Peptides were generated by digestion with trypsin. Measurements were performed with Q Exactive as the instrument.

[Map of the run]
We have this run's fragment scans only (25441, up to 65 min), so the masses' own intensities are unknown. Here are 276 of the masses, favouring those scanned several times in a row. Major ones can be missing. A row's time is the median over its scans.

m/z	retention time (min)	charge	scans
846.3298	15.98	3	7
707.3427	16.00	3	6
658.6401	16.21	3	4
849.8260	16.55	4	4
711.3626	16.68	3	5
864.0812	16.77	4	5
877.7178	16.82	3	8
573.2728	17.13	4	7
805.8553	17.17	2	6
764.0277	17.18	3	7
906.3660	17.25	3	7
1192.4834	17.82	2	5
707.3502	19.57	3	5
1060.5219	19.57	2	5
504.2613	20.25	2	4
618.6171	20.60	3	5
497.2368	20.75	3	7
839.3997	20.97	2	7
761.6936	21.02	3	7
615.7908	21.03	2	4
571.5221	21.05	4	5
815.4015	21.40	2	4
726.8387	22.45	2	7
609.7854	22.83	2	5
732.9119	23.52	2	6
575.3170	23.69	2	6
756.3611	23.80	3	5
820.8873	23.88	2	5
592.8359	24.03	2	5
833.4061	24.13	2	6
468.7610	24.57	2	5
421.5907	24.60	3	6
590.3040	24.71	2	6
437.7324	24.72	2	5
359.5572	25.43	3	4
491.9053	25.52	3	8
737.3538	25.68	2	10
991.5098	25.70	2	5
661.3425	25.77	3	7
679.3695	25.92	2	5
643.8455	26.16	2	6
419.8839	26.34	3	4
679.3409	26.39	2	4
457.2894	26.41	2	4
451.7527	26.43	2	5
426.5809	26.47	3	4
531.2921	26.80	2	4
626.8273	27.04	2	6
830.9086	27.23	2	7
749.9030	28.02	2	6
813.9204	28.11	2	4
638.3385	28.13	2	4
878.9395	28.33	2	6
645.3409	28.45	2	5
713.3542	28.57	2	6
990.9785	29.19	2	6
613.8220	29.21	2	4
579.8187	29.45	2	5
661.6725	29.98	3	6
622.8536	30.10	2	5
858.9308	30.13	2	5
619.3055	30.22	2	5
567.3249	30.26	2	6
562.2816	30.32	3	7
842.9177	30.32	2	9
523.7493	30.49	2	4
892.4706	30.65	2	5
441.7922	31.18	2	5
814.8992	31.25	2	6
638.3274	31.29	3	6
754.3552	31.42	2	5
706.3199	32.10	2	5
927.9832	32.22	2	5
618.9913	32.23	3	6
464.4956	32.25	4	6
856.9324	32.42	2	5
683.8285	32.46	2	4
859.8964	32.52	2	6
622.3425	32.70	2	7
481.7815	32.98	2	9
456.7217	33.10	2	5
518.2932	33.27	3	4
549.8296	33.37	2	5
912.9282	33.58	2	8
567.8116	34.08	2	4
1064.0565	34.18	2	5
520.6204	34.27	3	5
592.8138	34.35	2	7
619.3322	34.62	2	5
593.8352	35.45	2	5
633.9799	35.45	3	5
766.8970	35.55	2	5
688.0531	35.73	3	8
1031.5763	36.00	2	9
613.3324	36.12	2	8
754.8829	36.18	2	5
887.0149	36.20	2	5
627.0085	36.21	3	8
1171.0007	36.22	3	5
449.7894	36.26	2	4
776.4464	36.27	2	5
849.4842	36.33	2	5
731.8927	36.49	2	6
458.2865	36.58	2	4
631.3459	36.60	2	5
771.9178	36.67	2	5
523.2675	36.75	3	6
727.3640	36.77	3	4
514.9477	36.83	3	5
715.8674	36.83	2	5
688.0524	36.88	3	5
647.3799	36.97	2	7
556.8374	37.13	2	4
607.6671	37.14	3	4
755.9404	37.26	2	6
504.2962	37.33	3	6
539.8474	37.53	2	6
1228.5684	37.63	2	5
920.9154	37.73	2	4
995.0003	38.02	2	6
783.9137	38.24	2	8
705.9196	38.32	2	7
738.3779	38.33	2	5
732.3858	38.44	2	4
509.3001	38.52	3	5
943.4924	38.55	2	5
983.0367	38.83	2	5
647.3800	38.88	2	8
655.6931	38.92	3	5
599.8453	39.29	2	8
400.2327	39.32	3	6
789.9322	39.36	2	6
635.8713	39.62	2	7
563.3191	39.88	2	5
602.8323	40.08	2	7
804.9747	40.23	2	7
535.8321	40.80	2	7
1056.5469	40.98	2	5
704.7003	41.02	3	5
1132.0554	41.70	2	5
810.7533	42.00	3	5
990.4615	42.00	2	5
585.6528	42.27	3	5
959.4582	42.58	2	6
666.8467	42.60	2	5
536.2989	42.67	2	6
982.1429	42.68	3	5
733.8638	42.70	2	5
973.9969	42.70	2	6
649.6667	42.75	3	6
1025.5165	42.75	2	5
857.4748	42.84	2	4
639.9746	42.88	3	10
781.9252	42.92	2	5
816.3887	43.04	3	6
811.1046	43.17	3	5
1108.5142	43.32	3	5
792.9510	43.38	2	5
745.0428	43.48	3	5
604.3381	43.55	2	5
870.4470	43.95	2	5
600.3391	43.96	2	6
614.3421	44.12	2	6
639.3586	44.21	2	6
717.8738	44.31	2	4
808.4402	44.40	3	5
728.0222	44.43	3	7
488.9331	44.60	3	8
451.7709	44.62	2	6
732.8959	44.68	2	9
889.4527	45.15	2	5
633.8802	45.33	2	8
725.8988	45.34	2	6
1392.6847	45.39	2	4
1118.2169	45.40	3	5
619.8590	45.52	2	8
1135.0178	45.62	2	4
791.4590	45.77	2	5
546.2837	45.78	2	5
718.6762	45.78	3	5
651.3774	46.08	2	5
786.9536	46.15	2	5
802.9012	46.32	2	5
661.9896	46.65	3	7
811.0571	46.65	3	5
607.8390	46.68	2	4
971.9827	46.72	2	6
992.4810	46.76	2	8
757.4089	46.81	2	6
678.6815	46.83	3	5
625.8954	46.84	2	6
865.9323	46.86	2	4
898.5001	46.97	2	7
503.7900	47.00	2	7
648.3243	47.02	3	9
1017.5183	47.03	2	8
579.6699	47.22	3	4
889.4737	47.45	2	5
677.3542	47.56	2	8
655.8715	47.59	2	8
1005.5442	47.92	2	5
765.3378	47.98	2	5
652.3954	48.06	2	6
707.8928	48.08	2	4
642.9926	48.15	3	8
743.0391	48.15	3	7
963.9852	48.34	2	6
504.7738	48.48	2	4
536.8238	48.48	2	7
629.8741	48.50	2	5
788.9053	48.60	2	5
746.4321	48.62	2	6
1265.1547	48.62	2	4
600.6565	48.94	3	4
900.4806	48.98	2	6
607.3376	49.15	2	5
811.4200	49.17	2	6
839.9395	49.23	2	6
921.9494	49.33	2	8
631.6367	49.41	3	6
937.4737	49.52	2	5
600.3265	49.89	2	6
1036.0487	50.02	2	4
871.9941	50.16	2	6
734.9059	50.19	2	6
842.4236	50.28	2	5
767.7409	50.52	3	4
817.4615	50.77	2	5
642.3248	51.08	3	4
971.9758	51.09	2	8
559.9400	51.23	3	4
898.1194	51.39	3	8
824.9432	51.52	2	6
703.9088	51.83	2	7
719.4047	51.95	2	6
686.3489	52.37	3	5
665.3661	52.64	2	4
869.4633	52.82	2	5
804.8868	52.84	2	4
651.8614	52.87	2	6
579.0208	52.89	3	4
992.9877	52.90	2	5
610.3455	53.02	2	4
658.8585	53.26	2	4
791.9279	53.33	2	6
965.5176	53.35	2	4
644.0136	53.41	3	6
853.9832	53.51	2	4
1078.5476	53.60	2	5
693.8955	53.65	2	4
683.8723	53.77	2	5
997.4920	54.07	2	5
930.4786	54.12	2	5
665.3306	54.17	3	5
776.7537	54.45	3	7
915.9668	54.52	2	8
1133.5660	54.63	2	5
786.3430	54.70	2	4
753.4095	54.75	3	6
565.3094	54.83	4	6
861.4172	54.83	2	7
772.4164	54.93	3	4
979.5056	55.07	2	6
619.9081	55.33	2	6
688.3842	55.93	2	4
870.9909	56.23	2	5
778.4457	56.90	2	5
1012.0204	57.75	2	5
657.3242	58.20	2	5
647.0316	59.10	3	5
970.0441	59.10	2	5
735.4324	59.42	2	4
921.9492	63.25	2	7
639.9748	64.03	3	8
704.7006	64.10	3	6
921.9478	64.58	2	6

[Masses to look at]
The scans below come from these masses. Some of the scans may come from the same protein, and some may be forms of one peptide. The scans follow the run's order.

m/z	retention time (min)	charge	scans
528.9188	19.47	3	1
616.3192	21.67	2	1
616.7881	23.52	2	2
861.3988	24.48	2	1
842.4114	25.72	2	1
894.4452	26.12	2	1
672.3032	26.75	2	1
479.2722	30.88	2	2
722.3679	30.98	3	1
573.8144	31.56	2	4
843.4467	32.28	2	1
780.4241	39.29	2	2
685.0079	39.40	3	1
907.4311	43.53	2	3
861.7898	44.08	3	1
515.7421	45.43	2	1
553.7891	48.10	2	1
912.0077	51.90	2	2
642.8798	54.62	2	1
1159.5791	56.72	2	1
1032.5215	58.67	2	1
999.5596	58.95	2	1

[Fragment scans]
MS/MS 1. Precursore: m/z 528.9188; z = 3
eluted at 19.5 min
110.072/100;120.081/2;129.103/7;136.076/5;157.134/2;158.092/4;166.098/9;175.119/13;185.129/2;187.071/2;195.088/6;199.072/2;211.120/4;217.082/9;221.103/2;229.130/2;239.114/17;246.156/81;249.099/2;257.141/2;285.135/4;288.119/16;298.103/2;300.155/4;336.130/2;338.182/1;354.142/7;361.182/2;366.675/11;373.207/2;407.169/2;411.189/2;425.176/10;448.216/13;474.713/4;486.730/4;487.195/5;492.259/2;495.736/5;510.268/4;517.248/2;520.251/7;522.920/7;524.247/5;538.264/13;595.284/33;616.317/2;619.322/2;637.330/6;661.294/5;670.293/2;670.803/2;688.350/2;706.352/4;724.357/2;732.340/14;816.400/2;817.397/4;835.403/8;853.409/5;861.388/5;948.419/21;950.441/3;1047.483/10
Putative IDs:
1) HTDAIVSEHFSDAR (confident, 99%)
Annotation: {"110.072": "H immonium", "120.081": "F immonium", "157.134": "internal AI-CO", "158.092": "y1-NH3", "175.119": "y1", "185.129": "internal AI", "187.071": "internal DA", "199.072": "internal TD-H2O", "211.120": "a2", "217.082": "internal TD", "221.103": "b2-H2O", "229.130": "y2-NH3", "239.114": "b2", "246.156": "y2", "257.141": "internal HF-CO", "285.135": "internal HF", "288.119": "internal TDA", "300.155": "internal DAI", "336.130": "b3-H2O", "354.142": "b3", "361.182": "y3", "366.675": "y6^2", "407.169": "b4-H2O", "425.176": "b4", "448.216": "y4", "474.713": "y8^2", "486.730": "b9-H2O^2", "487.195": "internal HFSD", "495.736": "b9^2", "510.268": "a5", "520.251": "b5-H2O", "522.920": "precursor-H2O^3", "524.247": "y9^2", "538.264": "b5", "595.284": "y5", "619.322": "b6-H2O", "637.330": "b6", "661.294": "b12-H2O^2", "670.293": "b12^2", "706.352": "b7-H2O", "724.357": "b7", "732.340": "y6", "835.403": "b8-H2O", "853.409": "b8", "861.388": "y7", "948.419": "y8", "1047.483": "y9"}

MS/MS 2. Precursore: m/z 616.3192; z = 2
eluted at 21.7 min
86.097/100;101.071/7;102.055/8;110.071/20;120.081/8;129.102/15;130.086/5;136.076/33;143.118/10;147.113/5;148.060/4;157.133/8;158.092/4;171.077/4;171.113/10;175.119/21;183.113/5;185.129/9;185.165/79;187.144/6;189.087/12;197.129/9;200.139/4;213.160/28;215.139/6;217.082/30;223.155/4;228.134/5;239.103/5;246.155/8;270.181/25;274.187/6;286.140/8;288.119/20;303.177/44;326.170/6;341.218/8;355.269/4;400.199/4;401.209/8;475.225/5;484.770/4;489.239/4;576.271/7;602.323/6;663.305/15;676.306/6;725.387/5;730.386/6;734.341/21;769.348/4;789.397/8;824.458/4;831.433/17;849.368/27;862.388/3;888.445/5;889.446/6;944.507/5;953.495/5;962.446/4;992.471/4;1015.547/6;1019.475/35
Putative IDs:
1) SEALTQLNEAR (confident, 99%)
Annotation: {"86.097": "L/I immonium", "101.071": "Q immonium", "102.055": "E immonium", "158.092": "y1-NH3", "175.119": "y1", "189.087": "a2", "217.082": "b2", "246.155": "y2", "288.119": "b3", "401.209": "b4", "489.239": "y4", "602.323": "y5", "725.387": "b7-H2O", "730.386": "y6", "831.433": "y7", "944.507": "y8", "1015.547": "y9"}

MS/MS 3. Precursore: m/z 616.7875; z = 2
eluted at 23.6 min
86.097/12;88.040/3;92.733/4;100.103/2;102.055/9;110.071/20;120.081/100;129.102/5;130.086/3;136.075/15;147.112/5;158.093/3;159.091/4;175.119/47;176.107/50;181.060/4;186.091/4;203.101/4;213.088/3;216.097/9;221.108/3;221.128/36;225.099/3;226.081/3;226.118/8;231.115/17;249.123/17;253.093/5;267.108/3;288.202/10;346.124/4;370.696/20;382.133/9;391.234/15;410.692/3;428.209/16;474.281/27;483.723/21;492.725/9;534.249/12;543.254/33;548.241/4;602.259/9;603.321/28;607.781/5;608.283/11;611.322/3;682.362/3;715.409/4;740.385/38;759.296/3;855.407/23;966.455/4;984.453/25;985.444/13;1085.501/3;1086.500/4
Putative IDs:
1) FTEDHEWLR (confident, 99%)
Annotation: {"86.097": "L/I immonium", "88.040": "D immonium", "102.055": "E immonium", "110.071": "H immonium", "120.081": "F immonium", "158.093": "y1-NH3", "159.091": "W immonium", "175.119": "y1", "221.128": "a2", "225.099": "internal DH-CO", "231.115": "b2-H2O", "249.123": "b2", "253.093": "internal DH", "267.108": "internal HE", "288.202": "y2", "346.124": "internal TED", "370.696": "y5^2", "382.133": "internal EDH", "428.209": "y6^2", "474.281": "y3", "483.723": "y7-H2O^2", "492.725": "y7^2", "534.249": "y8-H2O^2", "543.254": "y8^2", "603.321": "y4", "607.781": "precursor-H2O^2", "608.283": "precursor-NH3^2", "740.385": "y5", "759.296": "b6", "855.407": "y6", "966.455": "y7-H2O", "984.453": "y7", "1085.501": "y8", "1086.500": "y8 13C"}

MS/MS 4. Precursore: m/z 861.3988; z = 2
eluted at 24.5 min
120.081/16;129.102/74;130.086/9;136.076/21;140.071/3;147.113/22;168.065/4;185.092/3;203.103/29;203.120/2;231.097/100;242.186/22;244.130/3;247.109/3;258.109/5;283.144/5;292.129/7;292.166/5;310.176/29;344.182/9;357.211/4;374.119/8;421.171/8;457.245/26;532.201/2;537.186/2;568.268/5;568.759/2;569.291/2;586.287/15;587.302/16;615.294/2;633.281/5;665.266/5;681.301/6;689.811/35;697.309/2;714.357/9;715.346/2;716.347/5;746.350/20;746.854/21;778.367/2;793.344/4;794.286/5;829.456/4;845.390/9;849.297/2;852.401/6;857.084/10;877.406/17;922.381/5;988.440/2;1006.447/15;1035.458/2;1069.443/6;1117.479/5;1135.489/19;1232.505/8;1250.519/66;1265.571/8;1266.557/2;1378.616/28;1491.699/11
Putative IDs:
1) TEIKDEEYQEFYK (confident, 99%)
Annotation: {"120.081": "F immonium", "129.102": "y1-H2O", "130.086": "y1-NH3", "136.076": "Y immonium", "147.113": "y1", "203.103": "a2", "231.097": "b2", "242.186": "internal IK", "244.130": "internal KD", "258.109": "internal QE", "292.129": "internal YQ", "292.166": "y2-H2O", "310.176": "y2", "344.182": "b3", "357.211": "internal IKD", "374.119": "internal DEE", "421.171": "internal EYQ", "457.245": "y3", "537.186": "internal DEEY", "568.759": "b9^2", "569.291": "b5-H2O", "586.287": "y4", "587.302": "b5", "633.281": "b10^2", "681.301": "y10-NH3^2", "689.811": "y10^2", "716.347": "b6", "746.350": "y11^2", "746.854": "y11^2 13C", "845.390": "b7", "852.401": "precursor-H2O^2", "877.406": "y6", "988.440": "y7-H2O", "1006.447": "y7", "1117.479": "y8-H2O", "1135.489": "y8", "1232.505": "y9-H2O", "1250.519": "y9", "1378.616": "y10", "1491.699": "y11"}

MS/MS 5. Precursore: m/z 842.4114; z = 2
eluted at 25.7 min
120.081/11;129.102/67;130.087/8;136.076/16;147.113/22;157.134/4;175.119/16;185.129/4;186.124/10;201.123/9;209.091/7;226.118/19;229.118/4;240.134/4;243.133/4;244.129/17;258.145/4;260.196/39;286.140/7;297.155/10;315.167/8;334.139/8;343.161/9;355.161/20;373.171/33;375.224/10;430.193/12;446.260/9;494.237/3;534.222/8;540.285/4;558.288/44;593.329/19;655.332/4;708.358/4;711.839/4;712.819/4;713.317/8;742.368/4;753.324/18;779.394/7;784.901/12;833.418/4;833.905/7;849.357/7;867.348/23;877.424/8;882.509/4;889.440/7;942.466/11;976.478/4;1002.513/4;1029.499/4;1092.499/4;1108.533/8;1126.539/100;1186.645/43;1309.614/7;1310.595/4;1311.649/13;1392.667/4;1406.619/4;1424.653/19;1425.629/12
Putative IDs: unknown

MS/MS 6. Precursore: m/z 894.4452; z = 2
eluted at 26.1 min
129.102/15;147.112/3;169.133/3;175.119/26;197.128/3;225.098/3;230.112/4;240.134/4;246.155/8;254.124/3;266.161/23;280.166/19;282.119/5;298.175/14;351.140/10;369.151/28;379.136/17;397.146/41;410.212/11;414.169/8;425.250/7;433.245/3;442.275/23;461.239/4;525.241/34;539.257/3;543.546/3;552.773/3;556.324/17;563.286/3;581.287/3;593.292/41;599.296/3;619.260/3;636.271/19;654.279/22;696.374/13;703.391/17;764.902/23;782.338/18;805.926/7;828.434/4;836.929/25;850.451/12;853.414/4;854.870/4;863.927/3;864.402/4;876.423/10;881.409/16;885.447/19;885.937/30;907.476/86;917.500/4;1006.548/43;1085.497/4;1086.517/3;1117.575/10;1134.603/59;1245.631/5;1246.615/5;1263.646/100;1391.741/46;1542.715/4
Putative IDs:
1) DGSHKEQVGFFNPVAR (confident, 99%)
Annotation: {"169.133": "internal PV-CO", "175.119": "y1", "197.128": "internal PV", "225.098": "internal SH", "246.155": "y2", "266.161": "internal HK", "282.119": "internal GSH", "369.151": "a4", "379.136": "b4-H2O", "397.146": "b4", "410.212": "internal GSHK", "425.250": "y4-NH3", "442.275": "y4", "525.241": "b5", "556.324": "y5", "636.271": "b6-H2O", "654.279": "b6", "696.374": "y12^2", "703.391": "y6", "764.902": "y13^2", "782.338": "b7", "836.929": "y15^2", "850.451": "y7", "853.414": "a8", "881.409": "b8", "885.447": "precursor-H2O^2", "885.937": "precursor-NH3^2", "907.476": "y8", "1006.548": "y9", "1085.497": "b10", "1117.575": "y10-NH3", "1134.603": "y10", "1245.631": "y11-H2O", "1246.615": "y11-NH3", "1263.646": "y11", "1391.741": "y12", "1542.715": "b14"}

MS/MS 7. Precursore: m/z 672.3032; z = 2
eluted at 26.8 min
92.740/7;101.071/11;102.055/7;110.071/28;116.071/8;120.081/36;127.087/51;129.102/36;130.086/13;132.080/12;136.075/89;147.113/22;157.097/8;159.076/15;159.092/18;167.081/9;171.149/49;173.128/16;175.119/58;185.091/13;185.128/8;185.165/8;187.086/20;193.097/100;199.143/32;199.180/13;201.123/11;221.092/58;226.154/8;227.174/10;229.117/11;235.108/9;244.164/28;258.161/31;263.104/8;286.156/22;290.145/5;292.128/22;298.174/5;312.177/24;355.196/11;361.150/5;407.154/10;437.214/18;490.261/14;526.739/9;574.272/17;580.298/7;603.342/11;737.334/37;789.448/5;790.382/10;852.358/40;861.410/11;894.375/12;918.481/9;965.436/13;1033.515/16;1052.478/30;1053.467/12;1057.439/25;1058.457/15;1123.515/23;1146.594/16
Putative IDs:
1) GYASLDYHFDR (confident, 99%)
Annotation: {"110.071": "H immonium", "120.081": "F immonium", "136.075": "Y immonium", "159.076": "internal AS", "173.128": "internal SL-CO", "175.119": "y1", "193.097": "a2", "201.123": "internal SL", "221.092": "b2", "229.117": "internal LD", "235.108": "internal YA", "263.104": "internal FD", "290.145": "y2", "292.128": "b3", "361.150": "b4-H2O", "437.214": "y3", "526.739": "y8^2", "574.272": "y4", "737.334": "y5", "852.358": "y6", "1052.478": "y8", "1123.515": "y9"}

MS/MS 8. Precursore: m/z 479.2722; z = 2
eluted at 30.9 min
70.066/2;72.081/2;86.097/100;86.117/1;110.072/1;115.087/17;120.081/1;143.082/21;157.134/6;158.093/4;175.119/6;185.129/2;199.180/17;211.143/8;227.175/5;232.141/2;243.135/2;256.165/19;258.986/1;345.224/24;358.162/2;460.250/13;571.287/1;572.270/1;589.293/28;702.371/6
Putative IDs:
1) AALLEDLGR (confident, 99%)
Annotation: {"86.097": "L/I immonium", "115.087": "a2", "143.082": "b2", "157.134": "internal AL-CO", "158.093": "y1-NH3", "175.119": "y1", "185.129": "internal AL", "199.180": "internal LL-CO", "227.175": "internal LL", "232.141": "y2", "243.135": "internal LE", "256.165": "b3", "345.224": "y3", "358.162": "internal LED", "460.250": "y4", "571.287": "y5-H2O", "572.270": "y5-NH3", "589.293": "y5", "702.371": "y6"}

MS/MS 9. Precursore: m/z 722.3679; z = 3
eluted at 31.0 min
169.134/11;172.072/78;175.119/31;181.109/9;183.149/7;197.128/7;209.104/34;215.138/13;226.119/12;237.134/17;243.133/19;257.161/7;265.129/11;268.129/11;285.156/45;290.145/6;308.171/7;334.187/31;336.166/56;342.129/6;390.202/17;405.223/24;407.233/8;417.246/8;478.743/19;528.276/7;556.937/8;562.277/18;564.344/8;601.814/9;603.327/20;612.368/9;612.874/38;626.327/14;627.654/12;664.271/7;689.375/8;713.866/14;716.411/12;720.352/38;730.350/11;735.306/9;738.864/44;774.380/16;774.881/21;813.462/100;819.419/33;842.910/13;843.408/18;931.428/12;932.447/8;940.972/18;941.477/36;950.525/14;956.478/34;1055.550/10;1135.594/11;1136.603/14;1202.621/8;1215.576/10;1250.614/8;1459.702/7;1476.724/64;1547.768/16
Putative IDs:
1) NGIPVHAPEDANHPLWIER (confident, 99%)
Annotation: {"169.134": "internal PV-CO", "172.072": "b2", "175.119": "y1", "181.109": "internal HA-CO", "197.128": "internal PV", "209.104": "internal HA", "215.138": "internal IE-CO", "237.134": "internal VH", "243.133": "internal IE", "257.161": "a3", "268.129": "b3-NH3", "285.156": "b3", "308.171": "internal VHA", "334.187": "internal PVH", "342.129": "internal PED", "405.223": "internal PVHA", "407.233": "y6^2", "417.246": "y3", "603.327": "y4", "627.654": "y16^3", "664.271": "internal PEDANH", "689.375": "b7", "716.411": "y5", "730.350": "y12-NH3^2", "738.864": "y12^2", "774.380": "y13^2", "774.881": "y13^2 13C", "813.462": "y6", "842.910": "y14^2", "843.408": "y14^2 13C", "932.447": "y16-NH3^2", "940.972": "y16^2", "941.477": "y16^2 13C", "950.525": "y7", "1135.594": "y9", "1136.603": "y9 13C", "1215.576": "b12", "1250.614": "y10", "1459.702": "y12-NH3", "1476.724": "y12", "1547.768": "y13"}

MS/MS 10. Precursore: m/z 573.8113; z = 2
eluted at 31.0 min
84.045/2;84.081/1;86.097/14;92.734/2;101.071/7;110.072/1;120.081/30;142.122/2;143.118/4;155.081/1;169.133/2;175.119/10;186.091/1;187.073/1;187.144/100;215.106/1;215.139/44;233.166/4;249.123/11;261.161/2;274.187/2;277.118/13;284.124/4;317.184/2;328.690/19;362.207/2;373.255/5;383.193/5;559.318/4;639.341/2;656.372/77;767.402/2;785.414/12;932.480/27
Putative IDs:
1) TLFEPGEVVR (confident, 99%)
Annotation: {"84.045": "E-H2O immonium", "86.097": "L/I immonium", "120.081": "F immonium", "155.081": "internal PG", "175.119": "y1", "187.073": "internal GE", "187.144": "a2", "215.139": "b2", "233.166": "internal LF-CO", "249.123": "internal FE-CO", "261.161": "internal LF", "274.187": "y2", "277.118": "internal FE", "284.124": "internal EPG", "328.690": "y6^2", "362.207": "b3", "373.255": "y3", "383.193": "internal PGEV", "559.318": "y5", "639.341": "y6-NH3", "656.372": "y6", "767.402": "y7-H2O", "785.414": "y7", "932.480": "y8"}

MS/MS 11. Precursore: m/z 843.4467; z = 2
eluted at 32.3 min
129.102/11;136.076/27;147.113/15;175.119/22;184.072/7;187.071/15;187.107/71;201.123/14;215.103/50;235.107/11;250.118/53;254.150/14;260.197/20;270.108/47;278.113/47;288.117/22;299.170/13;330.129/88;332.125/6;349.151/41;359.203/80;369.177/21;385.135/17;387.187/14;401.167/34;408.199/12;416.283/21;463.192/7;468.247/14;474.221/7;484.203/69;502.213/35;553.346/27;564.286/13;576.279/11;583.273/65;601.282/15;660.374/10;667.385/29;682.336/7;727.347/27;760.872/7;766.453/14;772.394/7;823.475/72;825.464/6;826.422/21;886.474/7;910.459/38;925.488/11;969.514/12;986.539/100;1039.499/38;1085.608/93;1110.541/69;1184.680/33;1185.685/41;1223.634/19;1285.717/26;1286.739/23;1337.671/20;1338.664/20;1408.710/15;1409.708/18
Putative IDs:
1) DVDATVVYGVNHGVLK (confident, 99%)
Annotation: {"129.102": "y1-H2O", "136.076": "Y immonium", "147.113": "y1", "187.071": "internal DA", "187.107": "a2", "201.123": "internal TV", "215.103": "b2", "260.197": "y2", "270.108": "internal DAT-H2O", "288.117": "internal DAT", "330.129": "b3", "387.187": "internal VDAT", "401.167": "b4", "408.199": "internal GVNH", "416.283": "y4", "474.221": "a5", "484.203": "b5-H2O", "502.213": "b5", "553.346": "y5", "583.273": "b6-H2O", "601.282": "b6", "667.385": "y6", "682.336": "b7-H2O", "766.453": "y7", "823.475": "y8", "969.514": "y9-NH3", "986.539": "y9", "1085.608": "y10", "1184.680": "y11", "1185.685": "y11 13C", "1285.717": "y12"}
Further peaks fit a co-eluting peptide: NYANLAESYSTIPSR (2+), giving y1 175.119, b2 278.113, b3 349.151, y3 359.203, b4 463.192, b5 576.279, y8 910.459, y9 1039.499, y10 1110.541, y12 1337.671, y13 1408.710

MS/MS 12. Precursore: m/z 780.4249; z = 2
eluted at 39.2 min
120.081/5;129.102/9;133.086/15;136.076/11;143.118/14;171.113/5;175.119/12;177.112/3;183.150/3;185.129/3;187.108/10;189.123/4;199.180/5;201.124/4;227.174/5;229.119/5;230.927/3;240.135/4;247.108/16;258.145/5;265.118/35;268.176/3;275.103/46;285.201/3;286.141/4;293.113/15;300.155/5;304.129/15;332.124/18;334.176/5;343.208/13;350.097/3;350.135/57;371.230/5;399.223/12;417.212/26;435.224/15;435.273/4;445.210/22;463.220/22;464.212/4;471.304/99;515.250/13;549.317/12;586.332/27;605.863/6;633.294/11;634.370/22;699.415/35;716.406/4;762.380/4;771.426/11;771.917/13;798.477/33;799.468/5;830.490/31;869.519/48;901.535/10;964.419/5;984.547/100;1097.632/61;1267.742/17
Putative IDs: no peptide assigned

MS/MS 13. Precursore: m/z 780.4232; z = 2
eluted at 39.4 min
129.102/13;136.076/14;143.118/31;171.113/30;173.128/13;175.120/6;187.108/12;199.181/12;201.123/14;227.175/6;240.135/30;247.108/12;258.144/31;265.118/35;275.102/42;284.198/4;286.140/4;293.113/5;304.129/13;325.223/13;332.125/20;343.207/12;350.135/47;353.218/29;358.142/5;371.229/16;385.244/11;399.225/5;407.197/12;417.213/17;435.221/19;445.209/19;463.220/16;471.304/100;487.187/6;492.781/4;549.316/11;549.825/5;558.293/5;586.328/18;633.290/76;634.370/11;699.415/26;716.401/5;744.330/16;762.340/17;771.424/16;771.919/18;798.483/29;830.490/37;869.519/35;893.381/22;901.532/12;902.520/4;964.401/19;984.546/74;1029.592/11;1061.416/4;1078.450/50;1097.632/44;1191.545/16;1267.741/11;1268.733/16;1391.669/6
Putative IDs: no peptide assigned

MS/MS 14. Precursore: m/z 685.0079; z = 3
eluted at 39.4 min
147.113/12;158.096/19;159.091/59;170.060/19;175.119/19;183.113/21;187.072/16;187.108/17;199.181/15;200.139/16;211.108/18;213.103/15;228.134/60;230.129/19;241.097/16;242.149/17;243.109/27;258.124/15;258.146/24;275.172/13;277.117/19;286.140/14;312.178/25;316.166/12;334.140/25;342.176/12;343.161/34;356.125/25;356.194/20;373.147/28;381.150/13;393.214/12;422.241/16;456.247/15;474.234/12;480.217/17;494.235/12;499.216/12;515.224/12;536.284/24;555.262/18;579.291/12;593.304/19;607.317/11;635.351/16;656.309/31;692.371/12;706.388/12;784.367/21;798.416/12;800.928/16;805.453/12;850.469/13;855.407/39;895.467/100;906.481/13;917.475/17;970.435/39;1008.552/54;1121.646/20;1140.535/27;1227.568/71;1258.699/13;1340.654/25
Putative IDs:
1) WADVQLISGLDAQTNEHR (confident, 99%)
Annotation: {"159.091": "W immonium", "175.119": "y1", "230.129": "a2", "258.124": "b2", "258.146": "internal ISG", "286.140": "internal ADV", "312.178": "y2", "343.161": "internal DVQ", "373.147": "b3", "381.150": "internal NEH", "456.247": "internal DVQL", "555.262": "y4", "656.309": "y5", "784.367": "y6", "855.407": "y7", "895.467": "b8-H2O", "970.435": "y8", "1140.535": "y10", "1227.568": "y11", "1340.654": "y12"}

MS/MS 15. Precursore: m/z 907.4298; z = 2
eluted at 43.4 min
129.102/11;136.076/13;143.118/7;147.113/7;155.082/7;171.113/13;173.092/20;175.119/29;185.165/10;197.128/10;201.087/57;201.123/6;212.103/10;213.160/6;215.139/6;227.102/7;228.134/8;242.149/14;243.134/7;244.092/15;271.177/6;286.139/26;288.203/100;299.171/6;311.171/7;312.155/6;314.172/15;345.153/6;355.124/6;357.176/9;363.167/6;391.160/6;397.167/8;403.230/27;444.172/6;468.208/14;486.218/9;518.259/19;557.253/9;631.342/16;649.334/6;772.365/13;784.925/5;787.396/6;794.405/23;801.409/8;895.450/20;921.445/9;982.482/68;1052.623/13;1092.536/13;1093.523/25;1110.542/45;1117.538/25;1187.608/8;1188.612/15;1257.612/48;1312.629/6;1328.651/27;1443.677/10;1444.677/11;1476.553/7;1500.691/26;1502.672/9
Putative IDs: no confident match

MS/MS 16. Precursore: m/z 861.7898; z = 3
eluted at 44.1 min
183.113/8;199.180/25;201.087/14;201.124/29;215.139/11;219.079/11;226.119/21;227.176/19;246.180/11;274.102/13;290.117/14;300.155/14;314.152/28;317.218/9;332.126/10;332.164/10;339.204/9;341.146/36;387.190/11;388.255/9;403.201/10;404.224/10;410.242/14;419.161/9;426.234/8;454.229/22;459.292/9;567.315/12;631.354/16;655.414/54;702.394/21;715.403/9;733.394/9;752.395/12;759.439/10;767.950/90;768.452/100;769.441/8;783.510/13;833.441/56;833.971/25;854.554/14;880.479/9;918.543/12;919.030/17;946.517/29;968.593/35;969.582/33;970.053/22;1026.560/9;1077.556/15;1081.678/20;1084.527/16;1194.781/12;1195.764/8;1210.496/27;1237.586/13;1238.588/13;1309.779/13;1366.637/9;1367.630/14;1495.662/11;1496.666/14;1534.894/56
Putative IDs:
1) LSMAESEGLMPQDLINAKPVAAAVK (confident, 99%)
Annotation: {"183.113": "b2-H2O", "201.124": "b2", "246.180": "y2", "274.102": "internal SEG", "290.117": "internal SMA", "300.155": "internal EGL", "314.152": "b3-H2O", "317.218": "y3", "332.126": "internal MAE", "332.164": "b3", "339.204": "internal PVAA", "341.146": "internal PQD", "387.190": "internal SEGL", "388.255": "y4", "403.201": "b4", "410.242": "internal PVAAA", "419.161": "internal SMAE", "454.229": "internal PQDL", "459.292": "y5", "567.315": "internal PQDLI", "655.414": "y7", "759.439": "y15-NH3^2", "767.950": "y15^2", "768.452": "y15^2 13C", "783.510": "y8", "854.554": "y9", "968.593": "y10", "1026.560": "y20^2", "1081.678": "y11", "1309.779": "y13", "1534.894": "y15"}

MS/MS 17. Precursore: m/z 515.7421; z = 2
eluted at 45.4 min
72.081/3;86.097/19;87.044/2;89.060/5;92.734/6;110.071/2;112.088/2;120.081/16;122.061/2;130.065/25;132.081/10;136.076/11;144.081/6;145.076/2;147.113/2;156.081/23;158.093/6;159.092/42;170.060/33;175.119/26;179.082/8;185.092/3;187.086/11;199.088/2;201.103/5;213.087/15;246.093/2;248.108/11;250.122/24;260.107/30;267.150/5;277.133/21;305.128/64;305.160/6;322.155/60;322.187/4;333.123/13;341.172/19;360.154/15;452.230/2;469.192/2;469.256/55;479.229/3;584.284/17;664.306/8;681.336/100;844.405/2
Putative IDs:
1) WYPDFFR (confident, 99%)
Annotation: {"112.088": "R-NH3 immonium", "120.081": "F immonium", "136.076": "Y immonium", "158.093": "y1-NH3", "159.092": "W immonium", "175.119": "y1", "185.092": "internal PD-CO", "213.087": "internal PD", "305.160": "y2-NH3", "322.155": "a2", "322.187": "y2", "341.172": "y5^2", "360.154": "internal PDF", "452.230": "y3-NH3", "469.256": "y3", "584.284": "y4", "664.306": "y5-NH3", "681.336": "y5", "844.405": "y6"}

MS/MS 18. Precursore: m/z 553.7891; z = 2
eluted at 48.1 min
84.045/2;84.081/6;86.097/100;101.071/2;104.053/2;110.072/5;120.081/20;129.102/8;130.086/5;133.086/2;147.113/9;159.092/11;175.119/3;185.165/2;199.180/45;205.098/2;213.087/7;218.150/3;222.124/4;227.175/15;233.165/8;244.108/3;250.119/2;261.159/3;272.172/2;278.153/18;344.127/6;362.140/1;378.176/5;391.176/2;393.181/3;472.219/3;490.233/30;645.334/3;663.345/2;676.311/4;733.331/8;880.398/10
Putative IDs:
1) ILFGWPDMK (confident, 99%)
Annotation: {"84.081": "K-NH3 immonium", "86.097": "L/I immonium", "104.053": "M immonium", "120.081": "F immonium", "129.102": "y1-H2O", "130.086": "y1-NH3", "147.113": "y1", "159.092": "W immonium", "199.180": "a2", "205.098": "internal FG", "213.087": "internal PD", "227.175": "b2", "233.165": "internal LF-CO", "244.108": "internal GW", "261.159": "internal LF", "278.153": "y2", "344.127": "internal PDM", "391.176": "internal FGW", "393.181": "y3", "472.219": "y4-H2O", "490.233": "y4", "676.311": "y5", "733.331": "y6", "880.398": "y7"}

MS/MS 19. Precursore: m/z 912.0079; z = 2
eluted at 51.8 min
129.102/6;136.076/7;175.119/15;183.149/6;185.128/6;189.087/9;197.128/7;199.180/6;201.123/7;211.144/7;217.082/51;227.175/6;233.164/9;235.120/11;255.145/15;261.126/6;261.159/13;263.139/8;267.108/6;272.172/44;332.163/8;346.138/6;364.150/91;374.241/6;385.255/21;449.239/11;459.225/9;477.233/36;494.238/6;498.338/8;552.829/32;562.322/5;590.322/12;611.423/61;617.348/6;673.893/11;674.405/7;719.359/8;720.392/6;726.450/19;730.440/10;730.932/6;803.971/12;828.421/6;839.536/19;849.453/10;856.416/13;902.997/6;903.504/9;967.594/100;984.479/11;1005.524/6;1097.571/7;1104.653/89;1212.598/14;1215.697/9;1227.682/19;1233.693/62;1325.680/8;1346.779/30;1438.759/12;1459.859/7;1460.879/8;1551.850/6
Putative IDs:
1) SEFLLEHGAIDLIIPR (confident, 99%)
Annotation: {"175.119": "y1", "183.149": "internal IP-CO", "185.128": "internal AI", "189.087": "a2", "199.180": "internal LL-CO", "211.144": "internal IP", "217.082": "b2", "227.175": "internal LL", "233.164": "internal FL-CO", "255.145": "y2-NH3", "261.159": "internal FL", "267.108": "internal EH", "272.172": "y2", "346.138": "b3-H2O", "364.150": "b3", "374.241": "internal FLL", "385.255": "y3", "449.239": "a4", "459.225": "b4-H2O", "477.233": "b4", "498.338": "y4", "552.829": "y10^2", "562.322": "a5", "590.322": "b5", "611.423": "y5", "617.348": "y11^2", "673.893": "y12^2", "719.359": "b6", "726.450": "y6", "730.440": "y13^2", "803.971": "y14^2", "828.421": "a7", "839.536": "y7", "856.416": "b7", "902.997": "precursor-H2O^2", "903.504": "precursor-H2O^2 13C", "967.594": "y9", "984.479": "b9", "1097.571": "b10", "1104.653": "y10", "1212.598": "b11", "1215.697": "y11-H2O", "1233.693": "y11", "1325.680": "b12", "1346.779": "y12", "1438.759": "b13", "1459.859": "y13", "1551.850": "b14"}

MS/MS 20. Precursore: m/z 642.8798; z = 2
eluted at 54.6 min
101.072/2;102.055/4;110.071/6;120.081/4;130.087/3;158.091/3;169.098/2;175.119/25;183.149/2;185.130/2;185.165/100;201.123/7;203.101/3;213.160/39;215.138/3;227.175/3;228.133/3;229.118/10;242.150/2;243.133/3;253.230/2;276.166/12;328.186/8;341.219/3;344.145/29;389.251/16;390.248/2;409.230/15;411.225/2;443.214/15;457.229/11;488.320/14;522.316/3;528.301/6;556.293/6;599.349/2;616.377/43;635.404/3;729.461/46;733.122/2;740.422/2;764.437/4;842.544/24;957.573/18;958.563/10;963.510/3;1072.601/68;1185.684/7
Putative IDs:
1) VLLDGVEVALTR (doubtful, 30%)
2) VLDLGVEVALTR (doubtful, 20%)
3) another sequence or form (tentative, 50%)
The order of two neighbouring residues is in doubt.
Annotation (best match): {"102.055": "E immonium", "158.091": "y1-NH3", "175.119": "y1", "185.130": "internal AL", "185.165": "a2", "201.123": "internal LD-CO", "213.160": "b2", "215.138": "internal LT", "227.175": "internal LL", "229.118": "internal LD", "276.166": "y2", "328.186": "internal VEV", "389.251": "y3", "1072.601": "y10", "1185.684": "y11"}

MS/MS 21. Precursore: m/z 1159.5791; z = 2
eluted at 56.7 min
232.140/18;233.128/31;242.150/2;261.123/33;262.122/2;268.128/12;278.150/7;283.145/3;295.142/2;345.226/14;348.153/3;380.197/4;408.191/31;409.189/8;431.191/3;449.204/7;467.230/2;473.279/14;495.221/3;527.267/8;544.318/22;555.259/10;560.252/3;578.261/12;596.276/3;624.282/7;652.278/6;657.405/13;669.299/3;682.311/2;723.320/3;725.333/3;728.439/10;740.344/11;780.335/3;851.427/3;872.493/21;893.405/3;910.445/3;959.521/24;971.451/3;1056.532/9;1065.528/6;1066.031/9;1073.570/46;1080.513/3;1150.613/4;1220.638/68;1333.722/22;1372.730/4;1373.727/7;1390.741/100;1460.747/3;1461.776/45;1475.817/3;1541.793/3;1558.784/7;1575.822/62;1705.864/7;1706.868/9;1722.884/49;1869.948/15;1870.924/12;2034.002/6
Putative IDs:
1) TSPYFFNAGLFNSGSALAQLGR (confident, 99%)
Annotation: {"232.140": "y2", "233.128": "internal PY-CO", "242.150": "internal QL", "261.123": "internal PY", "268.128": "b3-H2O", "295.142": "internal FF", "345.226": "y3", "348.153": "internal SPY", "408.191": "internal PYF", "409.189": "internal FFN", "431.191": "b4-H2O", "449.204": "b4", "473.279": "y4", "495.221": "internal SPYF", "544.318": "y5", "555.259": "internal PYFF", "578.261": "b5-H2O", "596.276": "b5", "657.405": "y6", "669.299": "internal PYFFN", "725.333": "b6-H2O", "728.439": "y7", "740.344": "internal PYFFNA", "872.493": "y9", "959.521": "y10", "1056.532": "y11-NH3", "1065.528": "y20^2", "1066.031": "y20^2 13C", "1073.570": "y11", "1080.513": "b10-H2O", "1220.638": "y12", "1333.722": "y13", "1372.730": "y14-H2O", "1373.727": "y14-NH3", "1390.741": "y14", "1461.776": "y15", "1558.784": "y16-NH3", "1575.822": "y16", "1705.864": "y17-NH3", "1706.868": "y17-NH3 13C", "1722.884": "y17", "1869.948": "y18"}

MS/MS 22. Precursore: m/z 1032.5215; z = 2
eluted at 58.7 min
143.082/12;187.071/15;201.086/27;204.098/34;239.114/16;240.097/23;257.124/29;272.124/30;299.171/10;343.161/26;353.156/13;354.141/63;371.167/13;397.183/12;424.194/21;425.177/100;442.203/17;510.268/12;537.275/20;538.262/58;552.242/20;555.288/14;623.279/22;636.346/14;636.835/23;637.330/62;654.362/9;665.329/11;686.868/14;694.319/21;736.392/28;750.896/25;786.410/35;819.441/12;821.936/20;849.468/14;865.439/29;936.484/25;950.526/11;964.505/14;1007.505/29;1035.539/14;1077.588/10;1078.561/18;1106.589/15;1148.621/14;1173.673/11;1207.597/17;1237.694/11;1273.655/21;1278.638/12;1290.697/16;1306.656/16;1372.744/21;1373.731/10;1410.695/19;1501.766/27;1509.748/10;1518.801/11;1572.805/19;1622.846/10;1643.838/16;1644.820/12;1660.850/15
Putative IDs:
1) QQNALVSLIAHDVEAAAEAN (fairly confident, 90%)
Annotation: {"143.082": "internal AA", "187.071": "y2-NH3", "201.086": "internal EA", "204.098": "y2", "239.114": "b2-H2O", "240.097": "b2-NH3", "257.124": "b2", "272.124": "internal EAA", "299.171": "internal NAL", "343.161": "internal EAAA", "353.156": "b3-H2O", "354.141": "b3-NH3", "371.167": "b3", "424.194": "b4-H2O", "425.177": "b4-NH3", "442.203": "b4", "537.275": "b5-H2O", "538.262": "b5-NH3", "555.288": "b5", "636.346": "b6-H2O", "636.835": "b12-H2O^2", "637.330": "b6-NH3", "654.362": "b6", "686.868": "b13-NH3^2", "750.896": "b14-H2O^2", "786.410": "b15-H2O^2", "821.936": "b16-H2O^2", "950.526": "b9-NH3", "1273.655": "b12-NH3", "1290.697": "b12", "1372.744": "b13-NH3", "1410.695": "y14", "1501.766": "b14-NH3", "1509.748": "y15", "1518.801": "b14", "1572.805": "b15-NH3", "1622.846": "y16", "1643.838": "b16-NH3", "1660.850": "b16"}

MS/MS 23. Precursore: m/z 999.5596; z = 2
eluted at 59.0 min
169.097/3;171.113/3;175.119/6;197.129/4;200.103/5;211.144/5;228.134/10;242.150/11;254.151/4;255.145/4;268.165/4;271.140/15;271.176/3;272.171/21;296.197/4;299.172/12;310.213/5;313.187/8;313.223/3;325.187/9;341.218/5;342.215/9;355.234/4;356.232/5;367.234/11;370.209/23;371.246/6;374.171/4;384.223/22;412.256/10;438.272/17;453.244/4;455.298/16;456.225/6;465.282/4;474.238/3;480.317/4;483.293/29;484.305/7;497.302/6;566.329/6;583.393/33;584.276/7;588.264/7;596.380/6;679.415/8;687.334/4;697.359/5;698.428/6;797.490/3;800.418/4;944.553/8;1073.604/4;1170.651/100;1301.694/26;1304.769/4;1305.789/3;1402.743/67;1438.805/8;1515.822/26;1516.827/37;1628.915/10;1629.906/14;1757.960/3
Putative IDs:
1) AAVGALITMPEFVDVIVPR (confident, 99%)
Annotation: {"171.113": "internal AV", "175.119": "y1", "197.129": "internal VP", "228.134": "internal AVG", "242.150": "b3", "255.145": "y2-NH3", "271.176": "a4", "272.171": "y2", "299.172": "b4", "310.213": "internal IVP", "341.218": "internal VGAL", "342.215": "a5", "355.234": "internal GALI", "370.209": "b5", "371.246": "y3", "374.171": "internal PEF", "455.298": "a6", "465.282": "b6-H2O", "483.293": "b6", "583.393": "y5", "588.264": "internal PEFVD", "596.380": "b7", "679.415": "b8-H2O", "687.334": "internal PEFVDV", "698.428": "y6", "797.490": "y7", "944.553": "y8", "1073.604": "y9", "1170.651": "y10", "1301.694": "y11", "1402.743": "y12", "1515.822": "y13", "1516.827": "y13 13C", "1628.915": "y14", "1629.906": "y14 13C"}

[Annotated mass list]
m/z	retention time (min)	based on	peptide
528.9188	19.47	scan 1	HTDAIVSEHFSDAR
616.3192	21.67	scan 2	SEALTQLNEAR
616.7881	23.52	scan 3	FTEDHEWLR
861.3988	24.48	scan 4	TEIKDEEYQEFYK
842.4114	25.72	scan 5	unassigned
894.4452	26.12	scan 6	DGSHKEQVGFFNPVAR
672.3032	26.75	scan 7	GYASLDYHFDR
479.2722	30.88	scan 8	AALLEDLGR
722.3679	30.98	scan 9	NGIPVHAPEDANHPLWIER
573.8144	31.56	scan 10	TLFEPGEVVR
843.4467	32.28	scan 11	DVDATVVYGVNHGVLK
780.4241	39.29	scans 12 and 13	unassigned
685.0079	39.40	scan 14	WADVQLISGLDAQTNEHR
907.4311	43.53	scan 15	unassigned
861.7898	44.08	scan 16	LSMAESEGLMPQDLINAKPVAAAVK
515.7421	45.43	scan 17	WYPDFFR
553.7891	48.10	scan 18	ILFGWPDMK
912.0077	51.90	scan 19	SEFLLEHGAIDLIIPR
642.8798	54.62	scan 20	VLLDGVEVALTR (only a guess)
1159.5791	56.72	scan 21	TSPYFFNAGLFNSGSALAQLGR
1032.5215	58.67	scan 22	QQNALVSLIAHDVEAAAEAN
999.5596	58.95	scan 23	AAVGALITMPEFVDVIVPR